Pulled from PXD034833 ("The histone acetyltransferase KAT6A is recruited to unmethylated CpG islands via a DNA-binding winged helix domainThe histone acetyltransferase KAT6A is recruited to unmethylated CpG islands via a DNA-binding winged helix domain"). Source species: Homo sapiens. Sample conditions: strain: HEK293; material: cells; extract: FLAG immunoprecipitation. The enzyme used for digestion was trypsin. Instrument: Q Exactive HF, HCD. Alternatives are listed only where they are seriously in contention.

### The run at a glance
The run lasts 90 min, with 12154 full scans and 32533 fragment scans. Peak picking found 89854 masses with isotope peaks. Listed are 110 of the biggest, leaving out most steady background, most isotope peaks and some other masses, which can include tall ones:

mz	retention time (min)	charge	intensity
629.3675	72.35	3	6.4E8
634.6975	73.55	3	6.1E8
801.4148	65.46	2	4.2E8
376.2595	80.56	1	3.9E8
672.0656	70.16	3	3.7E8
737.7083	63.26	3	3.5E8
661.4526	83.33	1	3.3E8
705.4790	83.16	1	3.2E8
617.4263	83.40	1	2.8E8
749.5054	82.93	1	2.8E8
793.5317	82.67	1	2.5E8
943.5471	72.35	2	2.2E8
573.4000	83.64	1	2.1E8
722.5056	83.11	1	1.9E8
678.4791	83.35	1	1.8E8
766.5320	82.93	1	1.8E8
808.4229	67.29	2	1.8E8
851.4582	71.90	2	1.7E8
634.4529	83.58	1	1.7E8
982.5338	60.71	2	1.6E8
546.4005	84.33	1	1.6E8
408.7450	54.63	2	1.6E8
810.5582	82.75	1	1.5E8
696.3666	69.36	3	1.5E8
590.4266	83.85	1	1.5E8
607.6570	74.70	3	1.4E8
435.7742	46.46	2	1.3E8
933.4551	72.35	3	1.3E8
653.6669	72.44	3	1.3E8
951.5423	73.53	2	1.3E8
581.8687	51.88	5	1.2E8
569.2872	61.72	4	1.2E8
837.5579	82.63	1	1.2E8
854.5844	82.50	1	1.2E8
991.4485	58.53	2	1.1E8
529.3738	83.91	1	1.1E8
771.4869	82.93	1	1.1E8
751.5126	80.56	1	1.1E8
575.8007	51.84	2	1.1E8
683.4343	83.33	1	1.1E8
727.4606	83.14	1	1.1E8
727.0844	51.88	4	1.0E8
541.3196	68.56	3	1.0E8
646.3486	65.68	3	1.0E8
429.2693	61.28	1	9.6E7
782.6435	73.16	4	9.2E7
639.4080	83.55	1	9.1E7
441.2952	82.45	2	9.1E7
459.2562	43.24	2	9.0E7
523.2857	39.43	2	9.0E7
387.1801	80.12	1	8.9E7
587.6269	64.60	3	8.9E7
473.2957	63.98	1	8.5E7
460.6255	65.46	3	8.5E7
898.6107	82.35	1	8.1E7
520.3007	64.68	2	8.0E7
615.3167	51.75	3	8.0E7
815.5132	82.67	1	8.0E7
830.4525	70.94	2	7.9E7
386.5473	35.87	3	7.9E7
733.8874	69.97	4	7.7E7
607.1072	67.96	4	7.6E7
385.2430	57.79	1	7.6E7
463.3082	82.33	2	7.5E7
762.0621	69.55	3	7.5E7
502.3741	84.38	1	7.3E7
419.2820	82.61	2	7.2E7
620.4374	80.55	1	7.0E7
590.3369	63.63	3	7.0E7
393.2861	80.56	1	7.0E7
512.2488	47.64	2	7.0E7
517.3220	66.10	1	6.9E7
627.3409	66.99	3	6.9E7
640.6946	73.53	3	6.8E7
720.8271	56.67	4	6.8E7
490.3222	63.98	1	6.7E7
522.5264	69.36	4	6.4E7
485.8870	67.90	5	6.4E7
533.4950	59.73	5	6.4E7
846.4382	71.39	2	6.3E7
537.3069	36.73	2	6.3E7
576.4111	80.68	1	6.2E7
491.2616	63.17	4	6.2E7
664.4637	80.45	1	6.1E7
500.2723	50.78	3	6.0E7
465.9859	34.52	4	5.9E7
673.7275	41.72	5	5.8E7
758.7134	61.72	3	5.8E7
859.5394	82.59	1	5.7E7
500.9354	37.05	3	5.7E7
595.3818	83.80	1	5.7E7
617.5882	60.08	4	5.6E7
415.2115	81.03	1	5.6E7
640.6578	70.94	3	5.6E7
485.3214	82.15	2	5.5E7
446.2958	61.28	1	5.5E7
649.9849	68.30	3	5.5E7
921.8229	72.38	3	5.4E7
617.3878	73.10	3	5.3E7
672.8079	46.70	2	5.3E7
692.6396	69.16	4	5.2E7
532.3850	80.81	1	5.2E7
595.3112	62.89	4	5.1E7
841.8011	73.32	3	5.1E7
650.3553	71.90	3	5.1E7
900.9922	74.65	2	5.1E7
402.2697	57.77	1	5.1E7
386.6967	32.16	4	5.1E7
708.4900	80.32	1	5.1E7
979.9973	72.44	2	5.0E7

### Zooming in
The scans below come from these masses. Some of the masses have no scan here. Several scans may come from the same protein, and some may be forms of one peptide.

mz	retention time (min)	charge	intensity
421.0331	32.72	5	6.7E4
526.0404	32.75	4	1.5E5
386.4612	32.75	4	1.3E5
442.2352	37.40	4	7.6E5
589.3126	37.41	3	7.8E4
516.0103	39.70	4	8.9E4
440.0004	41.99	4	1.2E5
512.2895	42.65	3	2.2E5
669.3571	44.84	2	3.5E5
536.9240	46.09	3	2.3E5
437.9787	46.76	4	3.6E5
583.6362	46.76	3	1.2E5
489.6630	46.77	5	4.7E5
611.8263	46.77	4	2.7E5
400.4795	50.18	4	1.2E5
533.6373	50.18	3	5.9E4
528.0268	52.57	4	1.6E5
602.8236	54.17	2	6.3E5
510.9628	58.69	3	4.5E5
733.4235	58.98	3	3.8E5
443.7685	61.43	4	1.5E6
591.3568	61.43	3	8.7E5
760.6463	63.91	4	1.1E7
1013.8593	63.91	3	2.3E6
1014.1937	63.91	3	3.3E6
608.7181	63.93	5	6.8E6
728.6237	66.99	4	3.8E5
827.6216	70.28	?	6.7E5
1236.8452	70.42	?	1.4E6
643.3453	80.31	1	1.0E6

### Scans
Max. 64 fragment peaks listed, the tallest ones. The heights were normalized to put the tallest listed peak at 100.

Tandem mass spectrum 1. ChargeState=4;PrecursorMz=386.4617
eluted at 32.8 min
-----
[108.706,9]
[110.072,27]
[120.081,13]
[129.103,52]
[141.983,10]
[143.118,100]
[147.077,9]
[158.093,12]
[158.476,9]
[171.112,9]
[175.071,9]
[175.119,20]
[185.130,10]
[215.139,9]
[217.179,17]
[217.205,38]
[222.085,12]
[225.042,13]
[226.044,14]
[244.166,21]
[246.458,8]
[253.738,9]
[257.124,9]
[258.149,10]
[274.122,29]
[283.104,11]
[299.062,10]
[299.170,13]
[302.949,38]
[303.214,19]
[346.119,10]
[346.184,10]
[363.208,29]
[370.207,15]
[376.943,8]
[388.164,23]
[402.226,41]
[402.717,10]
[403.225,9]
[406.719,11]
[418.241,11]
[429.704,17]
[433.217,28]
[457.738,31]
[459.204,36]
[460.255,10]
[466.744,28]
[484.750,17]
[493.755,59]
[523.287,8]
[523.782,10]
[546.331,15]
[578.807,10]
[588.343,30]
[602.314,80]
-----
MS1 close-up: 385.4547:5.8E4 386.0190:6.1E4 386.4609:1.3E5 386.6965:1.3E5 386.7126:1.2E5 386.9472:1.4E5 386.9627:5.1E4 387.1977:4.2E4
Top hit: LANAQLEGAEKDRK, confident
Protein: Protein Daple (CCDC88C, Q9P219)
Assigned peaks: 129.103 y1-H2O, 185.130 b2, 299.170 b3, 303.214 y2, 370.207 b4, 402.226 y7++, 418.241 y3, 457.738 y8-H2O++, 466.744 y8++, 523.287 y9++, 546.331 y4, 578.807 y10-NH3++

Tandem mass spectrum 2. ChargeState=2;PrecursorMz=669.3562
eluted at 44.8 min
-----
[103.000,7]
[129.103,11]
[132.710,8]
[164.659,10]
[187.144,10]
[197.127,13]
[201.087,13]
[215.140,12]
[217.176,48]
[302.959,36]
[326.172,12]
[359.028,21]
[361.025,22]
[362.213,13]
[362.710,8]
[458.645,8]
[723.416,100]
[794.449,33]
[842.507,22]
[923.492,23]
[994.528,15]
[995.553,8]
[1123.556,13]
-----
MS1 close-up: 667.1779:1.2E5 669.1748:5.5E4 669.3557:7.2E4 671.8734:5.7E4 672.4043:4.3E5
Top hit: LTEAEAPPSVAPR, probable
Protein: Protein Daple (CCDC88C, Q9P219)
Assigned peaks: 187.144 a2, 197.127 b2-H2O, 201.087 int EA, 215.140 b2, 326.172 b3-H2O, 362.213 y7++, 723.416 y7, 794.449 y8, 923.492 y9, 994.528 y10, 1123.556 y11

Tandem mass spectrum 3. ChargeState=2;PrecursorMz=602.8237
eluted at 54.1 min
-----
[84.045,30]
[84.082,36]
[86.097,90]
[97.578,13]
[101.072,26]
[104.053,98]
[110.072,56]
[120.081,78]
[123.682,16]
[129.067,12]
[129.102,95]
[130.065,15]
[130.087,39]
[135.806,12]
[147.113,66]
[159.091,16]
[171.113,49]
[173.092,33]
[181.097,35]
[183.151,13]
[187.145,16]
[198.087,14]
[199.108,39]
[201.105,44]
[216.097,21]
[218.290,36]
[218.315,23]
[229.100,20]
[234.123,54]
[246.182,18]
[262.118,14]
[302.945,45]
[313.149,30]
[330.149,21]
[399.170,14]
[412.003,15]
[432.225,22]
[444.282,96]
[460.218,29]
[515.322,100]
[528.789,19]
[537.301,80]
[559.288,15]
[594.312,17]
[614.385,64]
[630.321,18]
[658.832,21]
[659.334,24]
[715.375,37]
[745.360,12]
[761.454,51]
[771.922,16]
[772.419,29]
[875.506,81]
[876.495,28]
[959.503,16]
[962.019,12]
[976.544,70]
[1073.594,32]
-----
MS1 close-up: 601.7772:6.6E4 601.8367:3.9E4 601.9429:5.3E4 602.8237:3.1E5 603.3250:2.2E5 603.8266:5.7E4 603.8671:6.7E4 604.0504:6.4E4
Top hit: MPTNFVAPTVK, confident
Protein: Protein Daple (CCDC88C, Q9P219)
Assigned peaks: 84.082 K-NH3 immonium, 104.053 M immonium, 120.081 F immonium, 129.102 y1-H2O, 130.087 y1-NH3, 147.113 y1, 171.113 int VA, 181.097 int PT-H2O, 198.087 int TN-H2O, 199.108 int PT, 201.105 a2, 216.097 int TN, 229.100 b2, 234.123 int NF-CO, 246.182 y2, 262.118 int NF, 313.149 int PTN, 330.149 b3, 432.225 int NFVA, 444.282 y4, 460.218 int PTNF, 515.322 y5, 528.789 y10-NH3++, 537.301 y10++, 559.288 int PTNFV, 594.312 prec-NH3++, 614.385 y6, 630.321 int PTNFVA, 761.454 y7, 875.506 y8, 959.503 y9-NH3, 976.544 y9, 1073.594 y10

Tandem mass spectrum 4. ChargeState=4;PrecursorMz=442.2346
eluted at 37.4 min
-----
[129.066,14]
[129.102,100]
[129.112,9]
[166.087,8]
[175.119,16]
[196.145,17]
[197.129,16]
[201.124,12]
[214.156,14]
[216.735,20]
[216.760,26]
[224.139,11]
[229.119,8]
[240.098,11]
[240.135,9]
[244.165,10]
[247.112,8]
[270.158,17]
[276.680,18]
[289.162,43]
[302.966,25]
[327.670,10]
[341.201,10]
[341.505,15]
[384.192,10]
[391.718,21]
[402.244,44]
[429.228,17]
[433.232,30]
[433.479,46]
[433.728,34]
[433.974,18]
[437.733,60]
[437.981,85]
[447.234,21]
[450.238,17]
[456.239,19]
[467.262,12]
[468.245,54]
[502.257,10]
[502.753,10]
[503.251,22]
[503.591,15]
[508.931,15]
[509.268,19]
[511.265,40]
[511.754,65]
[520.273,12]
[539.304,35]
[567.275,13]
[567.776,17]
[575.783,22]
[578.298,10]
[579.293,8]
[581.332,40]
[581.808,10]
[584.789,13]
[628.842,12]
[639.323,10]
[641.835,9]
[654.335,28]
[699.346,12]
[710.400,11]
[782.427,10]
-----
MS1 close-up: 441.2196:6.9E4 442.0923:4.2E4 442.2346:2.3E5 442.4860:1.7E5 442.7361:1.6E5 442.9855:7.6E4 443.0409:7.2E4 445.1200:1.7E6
Top hit: QIKDLEQEKDHLNR, confident
Protein: Protein Daple (CCDC88C, Q9P219)
Assigned peaks: 129.112 R immonium, 175.119 y1, 201.124 int DL-CO, 214.156 a2, 224.139 b2-H2O, 229.119 int DL, 270.158 y4++, 289.162 y2, 327.670 y5++, 391.718 y6++, 402.244 y3, 437.733 prec-H2O++++, 437.981 prec-NH3++++, 447.234 y7-H2O++, 456.239 y7++, 467.262 b4-H2O, 468.245 b4-NH3, 508.931 y12+++, 509.268 y12+++ 13C, 511.265 y8-H2O++, 511.754 y8-NH3++, 520.273 y8++, 539.304 y4, 575.783 y9-H2O++, 581.332 b5-NH3, 584.789 y9++, 654.335 y5, 782.427 y6

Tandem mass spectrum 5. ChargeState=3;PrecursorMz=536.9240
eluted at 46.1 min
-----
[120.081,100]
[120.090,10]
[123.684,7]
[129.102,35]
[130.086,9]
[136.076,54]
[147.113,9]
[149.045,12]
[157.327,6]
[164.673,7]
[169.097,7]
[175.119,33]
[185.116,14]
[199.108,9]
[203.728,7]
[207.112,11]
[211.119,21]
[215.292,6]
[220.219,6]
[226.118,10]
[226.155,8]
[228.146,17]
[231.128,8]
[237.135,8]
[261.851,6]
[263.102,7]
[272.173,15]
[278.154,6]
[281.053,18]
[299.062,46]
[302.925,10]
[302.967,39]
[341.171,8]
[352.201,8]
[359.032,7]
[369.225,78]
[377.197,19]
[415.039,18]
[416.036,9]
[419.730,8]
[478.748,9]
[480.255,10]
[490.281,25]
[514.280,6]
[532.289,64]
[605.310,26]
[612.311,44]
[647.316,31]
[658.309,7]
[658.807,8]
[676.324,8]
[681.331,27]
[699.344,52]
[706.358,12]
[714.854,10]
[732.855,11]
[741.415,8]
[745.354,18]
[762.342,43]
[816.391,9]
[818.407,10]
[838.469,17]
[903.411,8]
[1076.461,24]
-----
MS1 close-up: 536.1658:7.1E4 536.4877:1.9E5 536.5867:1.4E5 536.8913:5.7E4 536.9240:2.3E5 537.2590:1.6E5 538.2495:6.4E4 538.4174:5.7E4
Top hit: GSLDRTDASTDLAMR, confident
Protein: Protein Daple (CCDC88C, Q9P219)
Assigned peaks: 175.119 y1, 237.135 y4-NH3++, 377.197 y3, 490.281 y4, 605.310 y5, 612.311 b6-H2O, 676.324 y12++, 706.358 y6, 732.855 y13++, 745.354 b7, 816.391 b8, 903.411 b9
Looks chimeric with: ARPATDSFDDYPPR, charge 3, m/z 536.59; its peaks: 228.146 b2, 272.173 y2, 369.225 y3, 532.289 y4, 647.316 y5, 699.344 b7, 762.342 y6, 1076.461 b10

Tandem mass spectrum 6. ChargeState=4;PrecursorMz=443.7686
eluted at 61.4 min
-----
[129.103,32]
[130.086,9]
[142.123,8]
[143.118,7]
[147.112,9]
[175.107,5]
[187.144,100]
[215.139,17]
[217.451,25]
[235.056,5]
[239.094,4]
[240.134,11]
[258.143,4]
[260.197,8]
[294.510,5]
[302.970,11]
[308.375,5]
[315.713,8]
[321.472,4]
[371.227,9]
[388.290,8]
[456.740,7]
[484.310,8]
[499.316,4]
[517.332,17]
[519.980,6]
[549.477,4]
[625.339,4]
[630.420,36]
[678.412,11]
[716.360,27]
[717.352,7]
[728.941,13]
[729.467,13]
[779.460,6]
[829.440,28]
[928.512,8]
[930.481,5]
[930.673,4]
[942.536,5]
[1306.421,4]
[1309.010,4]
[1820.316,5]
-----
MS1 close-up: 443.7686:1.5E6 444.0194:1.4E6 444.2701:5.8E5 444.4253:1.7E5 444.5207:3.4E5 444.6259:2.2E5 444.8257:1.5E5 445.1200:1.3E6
Top hit: TLTTLREDLVLEKLK, confident
Protein: Protein Daple (CCDC88C, Q9P219)
Assigned peaks: 129.103 y1-H2O, 130.086 y1-NH3, 147.112 y1, 187.144 a2, 215.139 b2, 240.134 int EK-H2O, 258.143 int EK, 260.197 y2, 315.713 y5++, 371.227 int LEK, 388.290 y3, 456.740 b8-H2O++, 484.310 int LEKL, 499.316 y4-H2O, 517.332 y4, 519.980 y13+++, 630.420 y5, 678.412 y11++, 728.941 y12++, 779.460 y13++, 930.481 b8

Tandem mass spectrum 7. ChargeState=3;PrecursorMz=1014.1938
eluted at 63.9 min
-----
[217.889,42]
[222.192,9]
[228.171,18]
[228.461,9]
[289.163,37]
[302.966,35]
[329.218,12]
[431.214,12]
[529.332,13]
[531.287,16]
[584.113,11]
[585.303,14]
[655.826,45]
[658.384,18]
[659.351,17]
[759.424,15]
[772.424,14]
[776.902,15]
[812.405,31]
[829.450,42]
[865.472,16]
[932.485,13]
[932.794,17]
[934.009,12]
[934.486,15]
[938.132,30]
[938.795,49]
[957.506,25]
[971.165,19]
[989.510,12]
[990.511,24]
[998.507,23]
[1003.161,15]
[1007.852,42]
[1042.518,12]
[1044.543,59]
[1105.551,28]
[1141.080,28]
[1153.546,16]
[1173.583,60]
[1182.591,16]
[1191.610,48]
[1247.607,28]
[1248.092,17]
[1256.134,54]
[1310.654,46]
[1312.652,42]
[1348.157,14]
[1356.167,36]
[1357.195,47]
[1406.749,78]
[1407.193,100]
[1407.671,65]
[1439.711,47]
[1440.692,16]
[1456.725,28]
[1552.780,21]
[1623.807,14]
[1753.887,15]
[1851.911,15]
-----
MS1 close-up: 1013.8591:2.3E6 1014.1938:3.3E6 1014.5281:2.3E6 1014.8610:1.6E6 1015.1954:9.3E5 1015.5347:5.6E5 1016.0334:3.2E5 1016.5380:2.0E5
Top hit: KVTSLETATEKVEALEHESQGLQLENR as its M+1 isotope, confident
Protein: Protein Daple (CCDC88C, Q9P219)
Assigned peaks: 228.171 b2, 289.163 y2, 329.218 b3, 431.214 int TSLE, 529.332 b5, 531.287 y4, 655.826 y11++, 658.384 b6, 659.351 y5, 759.424 b7, 772.424 y6, 776.902 y13++, 812.405 y14++, 829.450 y7, 865.472 b16++, 934.009 b17++, 938.132 y25+++, 957.506 y8, 971.165 y26+++, 989.510 b18-H2O++, 990.511 y17++, 998.507 b18++, 1007.852 prec-H2O+++, 1044.543 y9, 1105.551 y19++, 1141.080 y20++, 1173.583 y10, 1182.591 b22-NH3++, 1191.610 y21++, 1247.607 y22-NH3++, 1256.134 y22++, 1310.654 y11, 1312.652 y23++, 1356.167 y24++, 1439.711 y12, 1552.780 y13, 1623.807 y14, 1851.911 y16

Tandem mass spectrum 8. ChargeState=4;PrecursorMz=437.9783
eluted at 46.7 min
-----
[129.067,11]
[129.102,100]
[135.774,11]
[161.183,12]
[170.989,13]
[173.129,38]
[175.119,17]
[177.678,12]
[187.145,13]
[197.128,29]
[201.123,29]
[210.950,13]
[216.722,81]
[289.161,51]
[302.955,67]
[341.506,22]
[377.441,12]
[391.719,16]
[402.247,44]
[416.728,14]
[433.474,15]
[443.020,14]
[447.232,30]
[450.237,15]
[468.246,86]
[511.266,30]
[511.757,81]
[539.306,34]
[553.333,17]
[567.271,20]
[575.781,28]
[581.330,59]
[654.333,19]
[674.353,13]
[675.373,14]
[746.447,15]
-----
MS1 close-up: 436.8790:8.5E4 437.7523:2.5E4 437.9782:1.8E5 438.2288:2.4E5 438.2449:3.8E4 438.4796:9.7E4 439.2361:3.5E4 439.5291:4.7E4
Compared with scan 4, the neutral mass is about 17.03 Da lighter. The peaks in common include that scan's y1, y2, y3, y4, y5 and y6++.
Top hit: [Gln->pyro-Glu]-QIKDLEQEKDHLNR, confident
Protein: Protein Daple (CCDC88C, Q9P219)
Assigned peaks: 175.119 y1, 197.128 a2, 289.161 y2, 391.719 y6++, 402.247 y3, 433.474 prec-H2O++++, 447.232 y7-H2O++, 450.237 b4-H2O, 468.246 b4, 511.266 y8-H2O++, 511.757 y8-NH3++, 539.306 y4, 553.333 a5, 575.781 y9-H2O++, 581.330 b5, 654.333 y5

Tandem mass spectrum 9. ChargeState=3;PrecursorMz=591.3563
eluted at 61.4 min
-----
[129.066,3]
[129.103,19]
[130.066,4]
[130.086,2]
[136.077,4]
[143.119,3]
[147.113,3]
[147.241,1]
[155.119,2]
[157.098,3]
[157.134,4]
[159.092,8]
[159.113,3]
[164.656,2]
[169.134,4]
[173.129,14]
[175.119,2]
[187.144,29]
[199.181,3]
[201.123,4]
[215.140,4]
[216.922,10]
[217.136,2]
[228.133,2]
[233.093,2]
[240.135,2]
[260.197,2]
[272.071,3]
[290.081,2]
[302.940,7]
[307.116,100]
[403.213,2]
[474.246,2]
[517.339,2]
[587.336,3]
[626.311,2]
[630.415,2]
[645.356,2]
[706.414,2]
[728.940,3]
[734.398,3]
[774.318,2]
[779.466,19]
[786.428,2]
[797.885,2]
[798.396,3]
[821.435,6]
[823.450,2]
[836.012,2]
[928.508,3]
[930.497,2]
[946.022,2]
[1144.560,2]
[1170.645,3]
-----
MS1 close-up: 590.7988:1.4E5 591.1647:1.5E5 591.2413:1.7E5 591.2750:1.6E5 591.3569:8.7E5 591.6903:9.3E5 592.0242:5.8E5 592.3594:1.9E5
Same neutral mass as scan 6, at another charge and at about the same time. Shared peaks include that scan's b2, b8, y1, y2, y4, y5, y12++ and y13++.
Top hit: TLTTLREDLVLEKLK, confident
Protein: Protein Daple (CCDC88C, Q9P219)
Assigned peaks: 129.103 y1-H2O, 130.086 y1-NH3, 147.113 y1, 187.144 a2, 215.140 b2, 260.197 y2, 517.339 y4, 630.415 y5, 728.940 y12++, 779.466 y13++, 836.012 y14++, 930.497 b8

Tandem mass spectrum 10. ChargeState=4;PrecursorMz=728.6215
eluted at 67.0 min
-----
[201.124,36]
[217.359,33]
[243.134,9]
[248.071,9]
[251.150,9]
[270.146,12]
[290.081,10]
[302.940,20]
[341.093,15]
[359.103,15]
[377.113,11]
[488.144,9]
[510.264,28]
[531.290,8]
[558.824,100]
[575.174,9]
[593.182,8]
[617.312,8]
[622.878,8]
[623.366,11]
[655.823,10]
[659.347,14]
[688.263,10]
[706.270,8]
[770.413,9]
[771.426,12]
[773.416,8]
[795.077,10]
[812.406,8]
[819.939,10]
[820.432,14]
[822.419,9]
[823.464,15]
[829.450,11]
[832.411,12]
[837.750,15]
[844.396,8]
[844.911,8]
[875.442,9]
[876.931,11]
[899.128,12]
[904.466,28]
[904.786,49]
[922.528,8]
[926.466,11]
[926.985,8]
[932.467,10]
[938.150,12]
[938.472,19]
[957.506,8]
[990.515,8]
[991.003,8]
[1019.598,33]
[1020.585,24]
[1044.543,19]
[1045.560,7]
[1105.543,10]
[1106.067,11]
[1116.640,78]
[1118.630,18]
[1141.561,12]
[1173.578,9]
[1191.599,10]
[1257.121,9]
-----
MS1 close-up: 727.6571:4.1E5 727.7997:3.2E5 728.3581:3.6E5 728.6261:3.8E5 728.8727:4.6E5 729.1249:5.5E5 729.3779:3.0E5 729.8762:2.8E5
Top hit: VTSLETATEKVEALEHESQGLQLENR, confident
Protein: Protein Daple (CCDC88C, Q9P219)
Assigned peaks: 201.124 b2, 270.146 b3-H2O, 531.290 y4, 655.823 y11++, 659.347 y5, 812.406 y14++, 829.450 y7, 837.750 y22+++, 875.442 y23+++, 876.931 y15++, 904.466 y24+++, 926.466 y16++, 932.467 b9, 938.150 y25+++, 957.506 y8, 990.515 y17++, 1044.543 y9, 1105.543 y19++, 1173.578 y10, 1191.599 y21++
Looks chimeric with: ESC[Carbamidomethyl]ESLSC[Carbamidomethyl]LPPVSLLPHEK, charge 3, m/z 728.02; its peaks: 377.113 b3, 510.264 y4, 706.270 b6, 823.464 y7, 1116.640 y10

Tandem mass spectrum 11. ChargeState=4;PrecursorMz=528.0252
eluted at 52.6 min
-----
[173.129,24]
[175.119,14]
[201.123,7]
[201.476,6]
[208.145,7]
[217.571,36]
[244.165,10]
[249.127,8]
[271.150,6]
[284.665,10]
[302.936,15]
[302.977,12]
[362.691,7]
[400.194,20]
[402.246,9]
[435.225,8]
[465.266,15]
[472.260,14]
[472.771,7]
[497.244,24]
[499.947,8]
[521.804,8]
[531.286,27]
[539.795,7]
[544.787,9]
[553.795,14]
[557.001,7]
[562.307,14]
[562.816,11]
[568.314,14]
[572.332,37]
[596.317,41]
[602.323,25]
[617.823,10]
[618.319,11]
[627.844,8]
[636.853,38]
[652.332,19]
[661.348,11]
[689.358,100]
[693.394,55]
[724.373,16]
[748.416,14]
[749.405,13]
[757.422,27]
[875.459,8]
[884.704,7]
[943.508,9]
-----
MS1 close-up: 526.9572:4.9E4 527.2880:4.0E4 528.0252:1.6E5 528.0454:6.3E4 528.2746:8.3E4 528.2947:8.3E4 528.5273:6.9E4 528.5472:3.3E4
Top hit: KSERLELSYQSVSAENLR, probable
Protein: Protein Daple (CCDC88C, Q9P219)
Assigned peaks: 175.119 y1, 402.246 y3, 472.260 b8++, 531.286 y4, 544.787 b9-H2O++, 553.795 b9++, 602.323 y5, 617.823 b10++, 652.332 b11-H2O++, 661.348 b11++, 689.358 y6, 875.459 y8, 943.508 b8
Looks chimeric with: NREPVQLETLSIRGNNIR, charge 4, m/z 528.04; its peaks: 271.150 b2, 400.194 b3, 497.244 b4, 596.317 b5, 724.373 b6

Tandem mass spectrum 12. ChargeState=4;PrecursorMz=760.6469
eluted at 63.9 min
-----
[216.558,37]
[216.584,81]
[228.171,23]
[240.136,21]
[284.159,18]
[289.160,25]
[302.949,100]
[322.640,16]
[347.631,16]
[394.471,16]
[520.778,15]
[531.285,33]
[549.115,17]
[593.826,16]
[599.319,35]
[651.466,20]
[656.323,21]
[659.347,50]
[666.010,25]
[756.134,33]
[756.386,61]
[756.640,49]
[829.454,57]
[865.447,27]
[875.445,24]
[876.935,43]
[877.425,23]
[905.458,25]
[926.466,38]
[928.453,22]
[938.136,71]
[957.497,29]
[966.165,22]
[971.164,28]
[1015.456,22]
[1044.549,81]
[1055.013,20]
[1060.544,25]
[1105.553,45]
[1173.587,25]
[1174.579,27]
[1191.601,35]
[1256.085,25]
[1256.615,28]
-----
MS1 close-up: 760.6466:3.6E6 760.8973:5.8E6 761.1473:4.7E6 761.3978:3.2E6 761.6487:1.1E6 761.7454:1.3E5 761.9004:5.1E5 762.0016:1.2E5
Against scan 10, this peptide measures about 128.10 Da heavier. Shared peaks include that scan's y9, y10, y15++, y16++, y19++, y21++, y23+++ and y25+++.
Top hit: KVTSLETATEKVEALEHESQGLQLENR, confident
Protein: Protein Daple (CCDC88C, Q9P219)
Assigned peaks: 228.171 b2, 289.160 y2, 531.285 y4, 659.347 y5, 666.010 b18+++, 756.134 prec-H2O++++, 756.386 prec-NH3++++, 756.640 prec-NH3++++ 13C, 829.454 y7, 875.445 y23+++, 876.935 y15++, 926.466 y16++, 938.136 y25+++, 957.497 y8, 971.164 y26+++, 1044.549 y9, 1055.013 y18++, 1060.544 b10, 1105.553 y19++, 1173.587 y10, 1191.601 y21++

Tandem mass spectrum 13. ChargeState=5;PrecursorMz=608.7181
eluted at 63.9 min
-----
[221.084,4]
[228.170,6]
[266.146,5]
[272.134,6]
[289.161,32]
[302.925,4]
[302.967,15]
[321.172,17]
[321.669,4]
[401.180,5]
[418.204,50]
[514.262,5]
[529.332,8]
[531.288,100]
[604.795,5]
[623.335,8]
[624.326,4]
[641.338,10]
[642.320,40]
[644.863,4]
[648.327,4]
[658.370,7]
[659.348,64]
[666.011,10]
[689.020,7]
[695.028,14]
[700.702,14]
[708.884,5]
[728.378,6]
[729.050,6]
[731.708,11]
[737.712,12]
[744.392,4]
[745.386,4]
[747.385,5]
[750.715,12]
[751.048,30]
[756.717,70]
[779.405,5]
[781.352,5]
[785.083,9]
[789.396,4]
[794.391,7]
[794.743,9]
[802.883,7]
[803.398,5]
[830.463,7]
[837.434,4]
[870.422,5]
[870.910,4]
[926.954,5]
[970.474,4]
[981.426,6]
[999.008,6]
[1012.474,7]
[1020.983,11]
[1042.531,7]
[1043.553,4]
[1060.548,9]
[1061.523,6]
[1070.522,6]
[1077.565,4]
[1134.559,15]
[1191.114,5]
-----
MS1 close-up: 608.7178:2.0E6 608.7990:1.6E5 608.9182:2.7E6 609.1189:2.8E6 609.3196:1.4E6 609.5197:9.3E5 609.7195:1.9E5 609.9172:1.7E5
The same neutral mass as scan 12, at another charge and at about the same time. Shared peaks include that scan's b2, b10, b18+++, y2, y4 and y5.
Top hit: KVTSLETATEKVEALEHESQGLQLENR, confident
Protein: Protein Daple (CCDC88C, Q9P219)
Assigned peaks: 228.170 b2, 266.146 y4++, 272.134 y2-NH3, 289.161 y2, 321.172 y5-H2O++, 321.669 y5-NH3++, 401.180 y3-NH3, 418.204 y3, 514.262 y4-NH3, 529.332 b5, 531.288 y4, 641.338 y5-H2O, 642.320 y5-NH3, 658.370 b6, 659.348 y5, 666.011 b18+++, 695.028 b19+++, 708.884 b13++, 737.712 b20+++, 744.392 b14++, 756.717 b21+++, 794.743 y21+++, 803.398 y14-H2O++, 830.463 b8, 1042.531 b10-H2O, 1060.548 b10, 1134.559 b21++, 1191.114 b22++

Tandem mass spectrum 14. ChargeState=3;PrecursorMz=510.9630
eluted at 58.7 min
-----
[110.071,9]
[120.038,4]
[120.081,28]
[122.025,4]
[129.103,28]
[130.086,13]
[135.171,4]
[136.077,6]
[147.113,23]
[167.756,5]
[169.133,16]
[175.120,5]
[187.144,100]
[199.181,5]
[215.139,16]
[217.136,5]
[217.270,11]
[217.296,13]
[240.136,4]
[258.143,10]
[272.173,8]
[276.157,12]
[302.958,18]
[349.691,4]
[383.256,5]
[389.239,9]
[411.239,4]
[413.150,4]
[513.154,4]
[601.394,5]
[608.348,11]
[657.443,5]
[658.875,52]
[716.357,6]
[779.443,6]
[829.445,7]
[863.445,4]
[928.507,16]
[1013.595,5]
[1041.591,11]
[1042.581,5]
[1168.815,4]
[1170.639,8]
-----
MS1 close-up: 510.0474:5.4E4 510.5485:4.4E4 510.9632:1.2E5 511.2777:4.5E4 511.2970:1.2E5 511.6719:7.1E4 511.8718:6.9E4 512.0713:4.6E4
Relative to scan 6, the neutral mass is about 241.18 Da lighter. Shared peaks include that scan's b2 and y1. Moved by the same mass, divided by the ion's charge: that scan's y4 to 276.157 (y2 here), y5 to 389.239 (y3 here), y12++ to 608.348 (y10++ here), y13++ to 658.875 (y11++ here).
Top hit: TLTTLREDLVLEK, confident
Protein: Protein Daple (CCDC88C, Q9P219)
Assigned peaks: 129.103 y1-H2O, 130.086 y1-NH3, 147.113 y1, 187.144 a2, 215.139 b2, 258.143 y2-H2O, 276.157 y2, 389.239 y3, 601.394 y5, 608.348 y10++, 658.875 y11++

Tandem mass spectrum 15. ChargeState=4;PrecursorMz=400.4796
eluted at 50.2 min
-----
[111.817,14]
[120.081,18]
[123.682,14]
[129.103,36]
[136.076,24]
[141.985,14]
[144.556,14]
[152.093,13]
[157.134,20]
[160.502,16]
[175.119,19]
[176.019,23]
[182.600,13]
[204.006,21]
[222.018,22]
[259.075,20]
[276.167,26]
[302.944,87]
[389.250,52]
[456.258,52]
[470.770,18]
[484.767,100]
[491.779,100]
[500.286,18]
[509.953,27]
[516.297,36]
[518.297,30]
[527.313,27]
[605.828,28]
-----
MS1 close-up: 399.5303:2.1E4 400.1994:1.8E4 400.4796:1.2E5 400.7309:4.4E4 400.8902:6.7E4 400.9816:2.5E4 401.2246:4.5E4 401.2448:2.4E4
Top hit: ANRVERLELELTR, confident
Protein: Protein Daple (CCDC88C, Q9P219)
Assigned peaks: 175.119 y1, 276.167 y2, 389.250 y3, 484.767 b8++, 500.286 y4-H2O, 509.953 y12+++, 518.297 y4, 605.828 b10++

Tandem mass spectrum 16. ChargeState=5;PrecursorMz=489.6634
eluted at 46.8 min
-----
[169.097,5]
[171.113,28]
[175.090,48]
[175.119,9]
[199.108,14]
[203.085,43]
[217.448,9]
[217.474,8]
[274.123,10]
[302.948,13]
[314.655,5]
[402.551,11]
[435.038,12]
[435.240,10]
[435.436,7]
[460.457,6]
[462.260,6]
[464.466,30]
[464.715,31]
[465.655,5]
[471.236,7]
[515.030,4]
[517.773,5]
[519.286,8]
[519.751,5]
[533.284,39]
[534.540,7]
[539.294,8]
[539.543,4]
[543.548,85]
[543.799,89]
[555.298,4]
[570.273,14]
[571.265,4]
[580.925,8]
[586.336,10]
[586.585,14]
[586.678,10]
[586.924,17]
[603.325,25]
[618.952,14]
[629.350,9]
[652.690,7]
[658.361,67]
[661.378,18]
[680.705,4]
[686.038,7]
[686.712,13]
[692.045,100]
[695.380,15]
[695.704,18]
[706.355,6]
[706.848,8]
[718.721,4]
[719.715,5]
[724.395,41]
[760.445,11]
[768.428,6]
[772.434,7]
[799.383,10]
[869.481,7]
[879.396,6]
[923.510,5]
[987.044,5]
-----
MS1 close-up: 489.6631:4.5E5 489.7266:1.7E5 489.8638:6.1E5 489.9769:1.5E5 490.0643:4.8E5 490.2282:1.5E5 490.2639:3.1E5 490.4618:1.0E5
Top hit: MAAPTSEGRPLKPGQYVKPNFR, confident
Protein: Protein Daple (CCDC88C, Q9P219)
Assigned peaks: 169.097 int AP, 171.113 int PT-CO, 175.090 a2, 175.119 y1, 199.108 int PT, 203.085 b2, 274.123 b3, 402.551 y10+++, 435.038 y19^5, 435.240 y19^5 13C, 435.436 y19^5 13C2, 462.260 y7++, 517.773 y8-NH3++, 533.284 y4, 586.336 y15+++, 603.325 y10++, 629.350 y16+++, 658.361 y17+++, 661.378 y5, 692.045 y18+++, 724.395 y19+++, 760.445 y6, 772.434 y13++, 923.510 y7, 987.044 y17++

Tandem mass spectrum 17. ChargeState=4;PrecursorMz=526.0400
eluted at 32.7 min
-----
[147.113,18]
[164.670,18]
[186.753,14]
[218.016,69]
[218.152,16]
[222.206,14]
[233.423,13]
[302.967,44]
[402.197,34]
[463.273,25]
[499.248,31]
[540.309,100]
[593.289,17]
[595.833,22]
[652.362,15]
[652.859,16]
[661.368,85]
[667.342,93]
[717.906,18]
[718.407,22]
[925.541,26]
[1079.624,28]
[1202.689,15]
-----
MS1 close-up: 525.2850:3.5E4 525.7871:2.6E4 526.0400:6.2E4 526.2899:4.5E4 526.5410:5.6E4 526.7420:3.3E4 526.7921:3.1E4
Top hit: KASDPPAIGGQPGPPAKKEGAK, probable
Protein: Protein Daple (CCDC88C, Q9P219)
Assigned peaks: 147.113 y1, 218.152 y2, 402.197 b4, 463.273 y9++, 499.248 b5, 540.309 y11++, 595.833 y12-NH3++, 652.362 b21+++, 652.859 y14-NH3++, 661.368 y14++, 667.342 b7, 717.906 y15++, 718.407 y15++ 13C, 925.541 y9, 1079.624 y11

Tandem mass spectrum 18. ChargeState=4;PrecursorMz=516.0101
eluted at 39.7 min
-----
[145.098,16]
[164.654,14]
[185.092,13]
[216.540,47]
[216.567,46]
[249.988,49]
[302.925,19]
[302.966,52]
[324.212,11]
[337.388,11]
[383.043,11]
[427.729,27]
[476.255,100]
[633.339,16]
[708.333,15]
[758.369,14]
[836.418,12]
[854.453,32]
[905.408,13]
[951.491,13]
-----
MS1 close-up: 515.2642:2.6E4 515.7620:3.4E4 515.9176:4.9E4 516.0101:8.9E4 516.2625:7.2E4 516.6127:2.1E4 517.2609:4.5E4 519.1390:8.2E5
Top hit: ETGSHTLQSPAPPSSHSLAR as its M+1 isotope, possible
Protein: Protein Daple (CCDC88C, Q9P219), if the peptide is right
Assigned peaks: 427.729 y8++, 476.255 y9++, 708.333 b7-H2O, 854.453 y8, 951.491 y9

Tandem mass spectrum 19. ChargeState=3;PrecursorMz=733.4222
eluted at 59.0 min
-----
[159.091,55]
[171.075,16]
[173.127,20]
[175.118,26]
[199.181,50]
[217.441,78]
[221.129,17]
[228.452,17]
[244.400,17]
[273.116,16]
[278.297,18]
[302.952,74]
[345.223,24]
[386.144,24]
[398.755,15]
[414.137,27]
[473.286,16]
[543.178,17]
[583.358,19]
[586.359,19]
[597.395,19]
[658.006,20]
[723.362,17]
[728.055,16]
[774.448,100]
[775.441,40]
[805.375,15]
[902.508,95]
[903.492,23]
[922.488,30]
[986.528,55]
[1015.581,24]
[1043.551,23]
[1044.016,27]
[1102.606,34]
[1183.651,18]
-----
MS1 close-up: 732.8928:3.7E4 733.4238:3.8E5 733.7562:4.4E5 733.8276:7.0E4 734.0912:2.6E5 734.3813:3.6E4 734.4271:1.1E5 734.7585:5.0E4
Top hit: ILKLEKENQSLQSTIQGLR, confident
Protein: Protein Daple (CCDC88C, Q9P219)
Assigned peaks: 175.118 y1, 199.181 a2, 345.223 y3, 473.286 y4, 586.359 y5, 597.395 b5, 774.448 y7, 902.508 y8, 922.488 y16++, 986.528 y17++, 1015.581 y9, 1102.606 y10, 1183.651 b10

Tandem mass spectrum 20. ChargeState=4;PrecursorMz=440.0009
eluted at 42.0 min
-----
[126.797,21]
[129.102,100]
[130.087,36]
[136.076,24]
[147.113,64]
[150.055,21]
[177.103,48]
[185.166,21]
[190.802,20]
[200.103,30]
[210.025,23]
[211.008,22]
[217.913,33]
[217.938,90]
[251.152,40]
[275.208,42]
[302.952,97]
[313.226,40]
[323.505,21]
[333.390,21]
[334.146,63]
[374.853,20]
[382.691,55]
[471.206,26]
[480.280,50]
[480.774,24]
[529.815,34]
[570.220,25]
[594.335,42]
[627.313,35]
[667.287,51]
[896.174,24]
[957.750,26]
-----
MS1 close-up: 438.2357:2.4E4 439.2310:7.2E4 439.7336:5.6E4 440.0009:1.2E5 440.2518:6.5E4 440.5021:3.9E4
Top hit: KALEQEVAQLEKDKK, probable
Protein: Protein Daple (CCDC88C, Q9P219)
Assigned peaks: 129.102 y1-H2O, 130.087 y1-NH3, 147.113 y1, 275.208 y2, 313.226 b3, 480.280 y8++, 529.815 y9++, 594.335 y10++

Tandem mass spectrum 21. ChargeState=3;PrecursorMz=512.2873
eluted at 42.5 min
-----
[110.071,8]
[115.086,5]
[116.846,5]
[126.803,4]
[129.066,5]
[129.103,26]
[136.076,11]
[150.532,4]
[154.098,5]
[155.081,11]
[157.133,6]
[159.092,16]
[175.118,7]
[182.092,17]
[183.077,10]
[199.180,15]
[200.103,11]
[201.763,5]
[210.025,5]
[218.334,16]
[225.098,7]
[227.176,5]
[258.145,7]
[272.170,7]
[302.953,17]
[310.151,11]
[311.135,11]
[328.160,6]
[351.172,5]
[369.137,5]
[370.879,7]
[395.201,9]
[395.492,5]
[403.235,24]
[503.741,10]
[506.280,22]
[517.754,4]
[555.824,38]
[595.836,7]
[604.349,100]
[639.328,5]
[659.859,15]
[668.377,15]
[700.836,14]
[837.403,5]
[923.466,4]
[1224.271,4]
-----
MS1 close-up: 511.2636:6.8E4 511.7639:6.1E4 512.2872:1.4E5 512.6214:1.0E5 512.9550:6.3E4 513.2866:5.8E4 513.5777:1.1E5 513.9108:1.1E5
Top hit: QAQPPQSLSLGRPR, probable
Protein: Protein Daple (CCDC88C, Q9P219)
Assigned peaks: 175.118 y1, 182.092 b2-H2O, 183.077 b2-NH3, 200.103 b2, 258.145 int SLG, 272.170 y2, 310.151 b3-H2O, 311.135 b3-NH3, 328.160 b3, 403.235 y11+++, 506.280 prec-H2O+++, 555.824 y10++, 595.836 y11-NH3++, 604.349 y11++, 659.859 y12-NH3++, 668.377 y12++

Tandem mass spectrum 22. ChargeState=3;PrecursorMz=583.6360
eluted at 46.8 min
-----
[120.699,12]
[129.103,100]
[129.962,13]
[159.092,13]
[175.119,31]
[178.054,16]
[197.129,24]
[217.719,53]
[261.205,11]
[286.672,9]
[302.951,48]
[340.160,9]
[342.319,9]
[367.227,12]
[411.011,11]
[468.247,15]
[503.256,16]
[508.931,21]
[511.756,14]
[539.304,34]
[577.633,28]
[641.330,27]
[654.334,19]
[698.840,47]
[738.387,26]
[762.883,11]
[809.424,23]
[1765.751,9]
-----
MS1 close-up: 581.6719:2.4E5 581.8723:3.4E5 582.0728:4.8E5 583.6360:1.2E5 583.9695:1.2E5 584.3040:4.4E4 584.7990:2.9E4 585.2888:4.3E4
Same neutral mass as scan 8, in a different charge state and at about the same time. Shared peaks include that scan's b4, y1, y4 and y5.
Top hit: [Gln->pyro-Glu]-QIKDLEQEKDHLNR, probable
Protein: Protein Daple (CCDC88C, Q9P219)
Assigned peaks: 175.119 y1, 197.129 a2, 468.247 b4, 508.931 y12+++, 511.756 y8-NH3++, 539.304 y4, 577.633 prec-H2O+++, 641.330 y10++, 654.334 y5, 698.840 y11++, 762.883 y12++

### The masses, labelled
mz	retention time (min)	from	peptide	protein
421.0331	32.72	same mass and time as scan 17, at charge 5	KASDPPAIGGQPGPPAKKEGAK	CCDC88C
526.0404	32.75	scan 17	KASDPPAIGGQPGPPAKKEGAK	CCDC88C
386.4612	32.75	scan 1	LANAQLEGAEKDRK	CCDC88C
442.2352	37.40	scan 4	QIKDLEQEKDHLNR	CCDC88C
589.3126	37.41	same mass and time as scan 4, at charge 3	QIKDLEQEKDHLNR	CCDC88C
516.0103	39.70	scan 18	ETGSHTLQSPAPPSSHSLAR as its M+1 isotope (uncertain)	CCDC88C, if the peptide is right
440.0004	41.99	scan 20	KALEQEVAQLEKDKK	CCDC88C
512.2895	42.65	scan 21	QAQPPQSLSLGRPR	CCDC88C
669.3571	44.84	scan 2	LTEAEAPPSVAPR	CCDC88C
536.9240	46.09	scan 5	GSLDRTDASTDLAMR	CCDC88C
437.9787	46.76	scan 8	[Gln->pyro-Glu]-QIKDLEQEKDHLNR	CCDC88C
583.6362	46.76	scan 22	[Gln->pyro-Glu]-QIKDLEQEKDHLNR	CCDC88C
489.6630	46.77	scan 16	MAAPTSEGRPLKPGQYVKPNFR	CCDC88C
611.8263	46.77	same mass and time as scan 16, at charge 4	MAAPTSEGRPLKPGQYVKPNFR	CCDC88C
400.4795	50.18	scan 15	ANRVERLELELTR	CCDC88C
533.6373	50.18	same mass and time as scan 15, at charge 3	ANRVERLELELTR	CCDC88C
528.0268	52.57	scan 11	KSERLELSYQSVSAENLR	CCDC88C
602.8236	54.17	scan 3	MPTNFVAPTVK	CCDC88C
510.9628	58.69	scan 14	TLTTLREDLVLEK	CCDC88C
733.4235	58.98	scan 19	ILKLEKENQSLQSTIQGLR	CCDC88C
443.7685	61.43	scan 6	TLTTLREDLVLEKLK	CCDC88C
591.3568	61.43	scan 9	TLTTLREDLVLEKLK	CCDC88C
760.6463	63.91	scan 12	KVTSLETATEKVEALEHESQGLQLENR	CCDC88C
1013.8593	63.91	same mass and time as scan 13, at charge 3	KVTSLETATEKVEALEHESQGLQLENR	CCDC88C
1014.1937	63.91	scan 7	KVTSLETATEKVEALEHESQGLQLENR as its M+1 isotope	CCDC88C
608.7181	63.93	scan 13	KVTSLETATEKVEALEHESQGLQLENR	CCDC88C
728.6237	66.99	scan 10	VTSLETATEKVEALEHESQGLQLENR	CCDC88C
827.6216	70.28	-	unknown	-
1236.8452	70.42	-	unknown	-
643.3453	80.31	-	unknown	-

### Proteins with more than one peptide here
- Scans 1, 2, 3, 4, 5, 6, 7, 8, 9, 10, 11, 12, 13, 14, 15, 16, 17, 19, 20, 21 and 22: 16 peptides of Protein Daple (CCDC88C, Q9P219). These scans cover residues 322-334, 465-483, 555-568, 650-676, 753-770, 808-835, 906-920, 1495-1509 and 1702-1783 of its 2028 residues. Scan 18 may belong here too.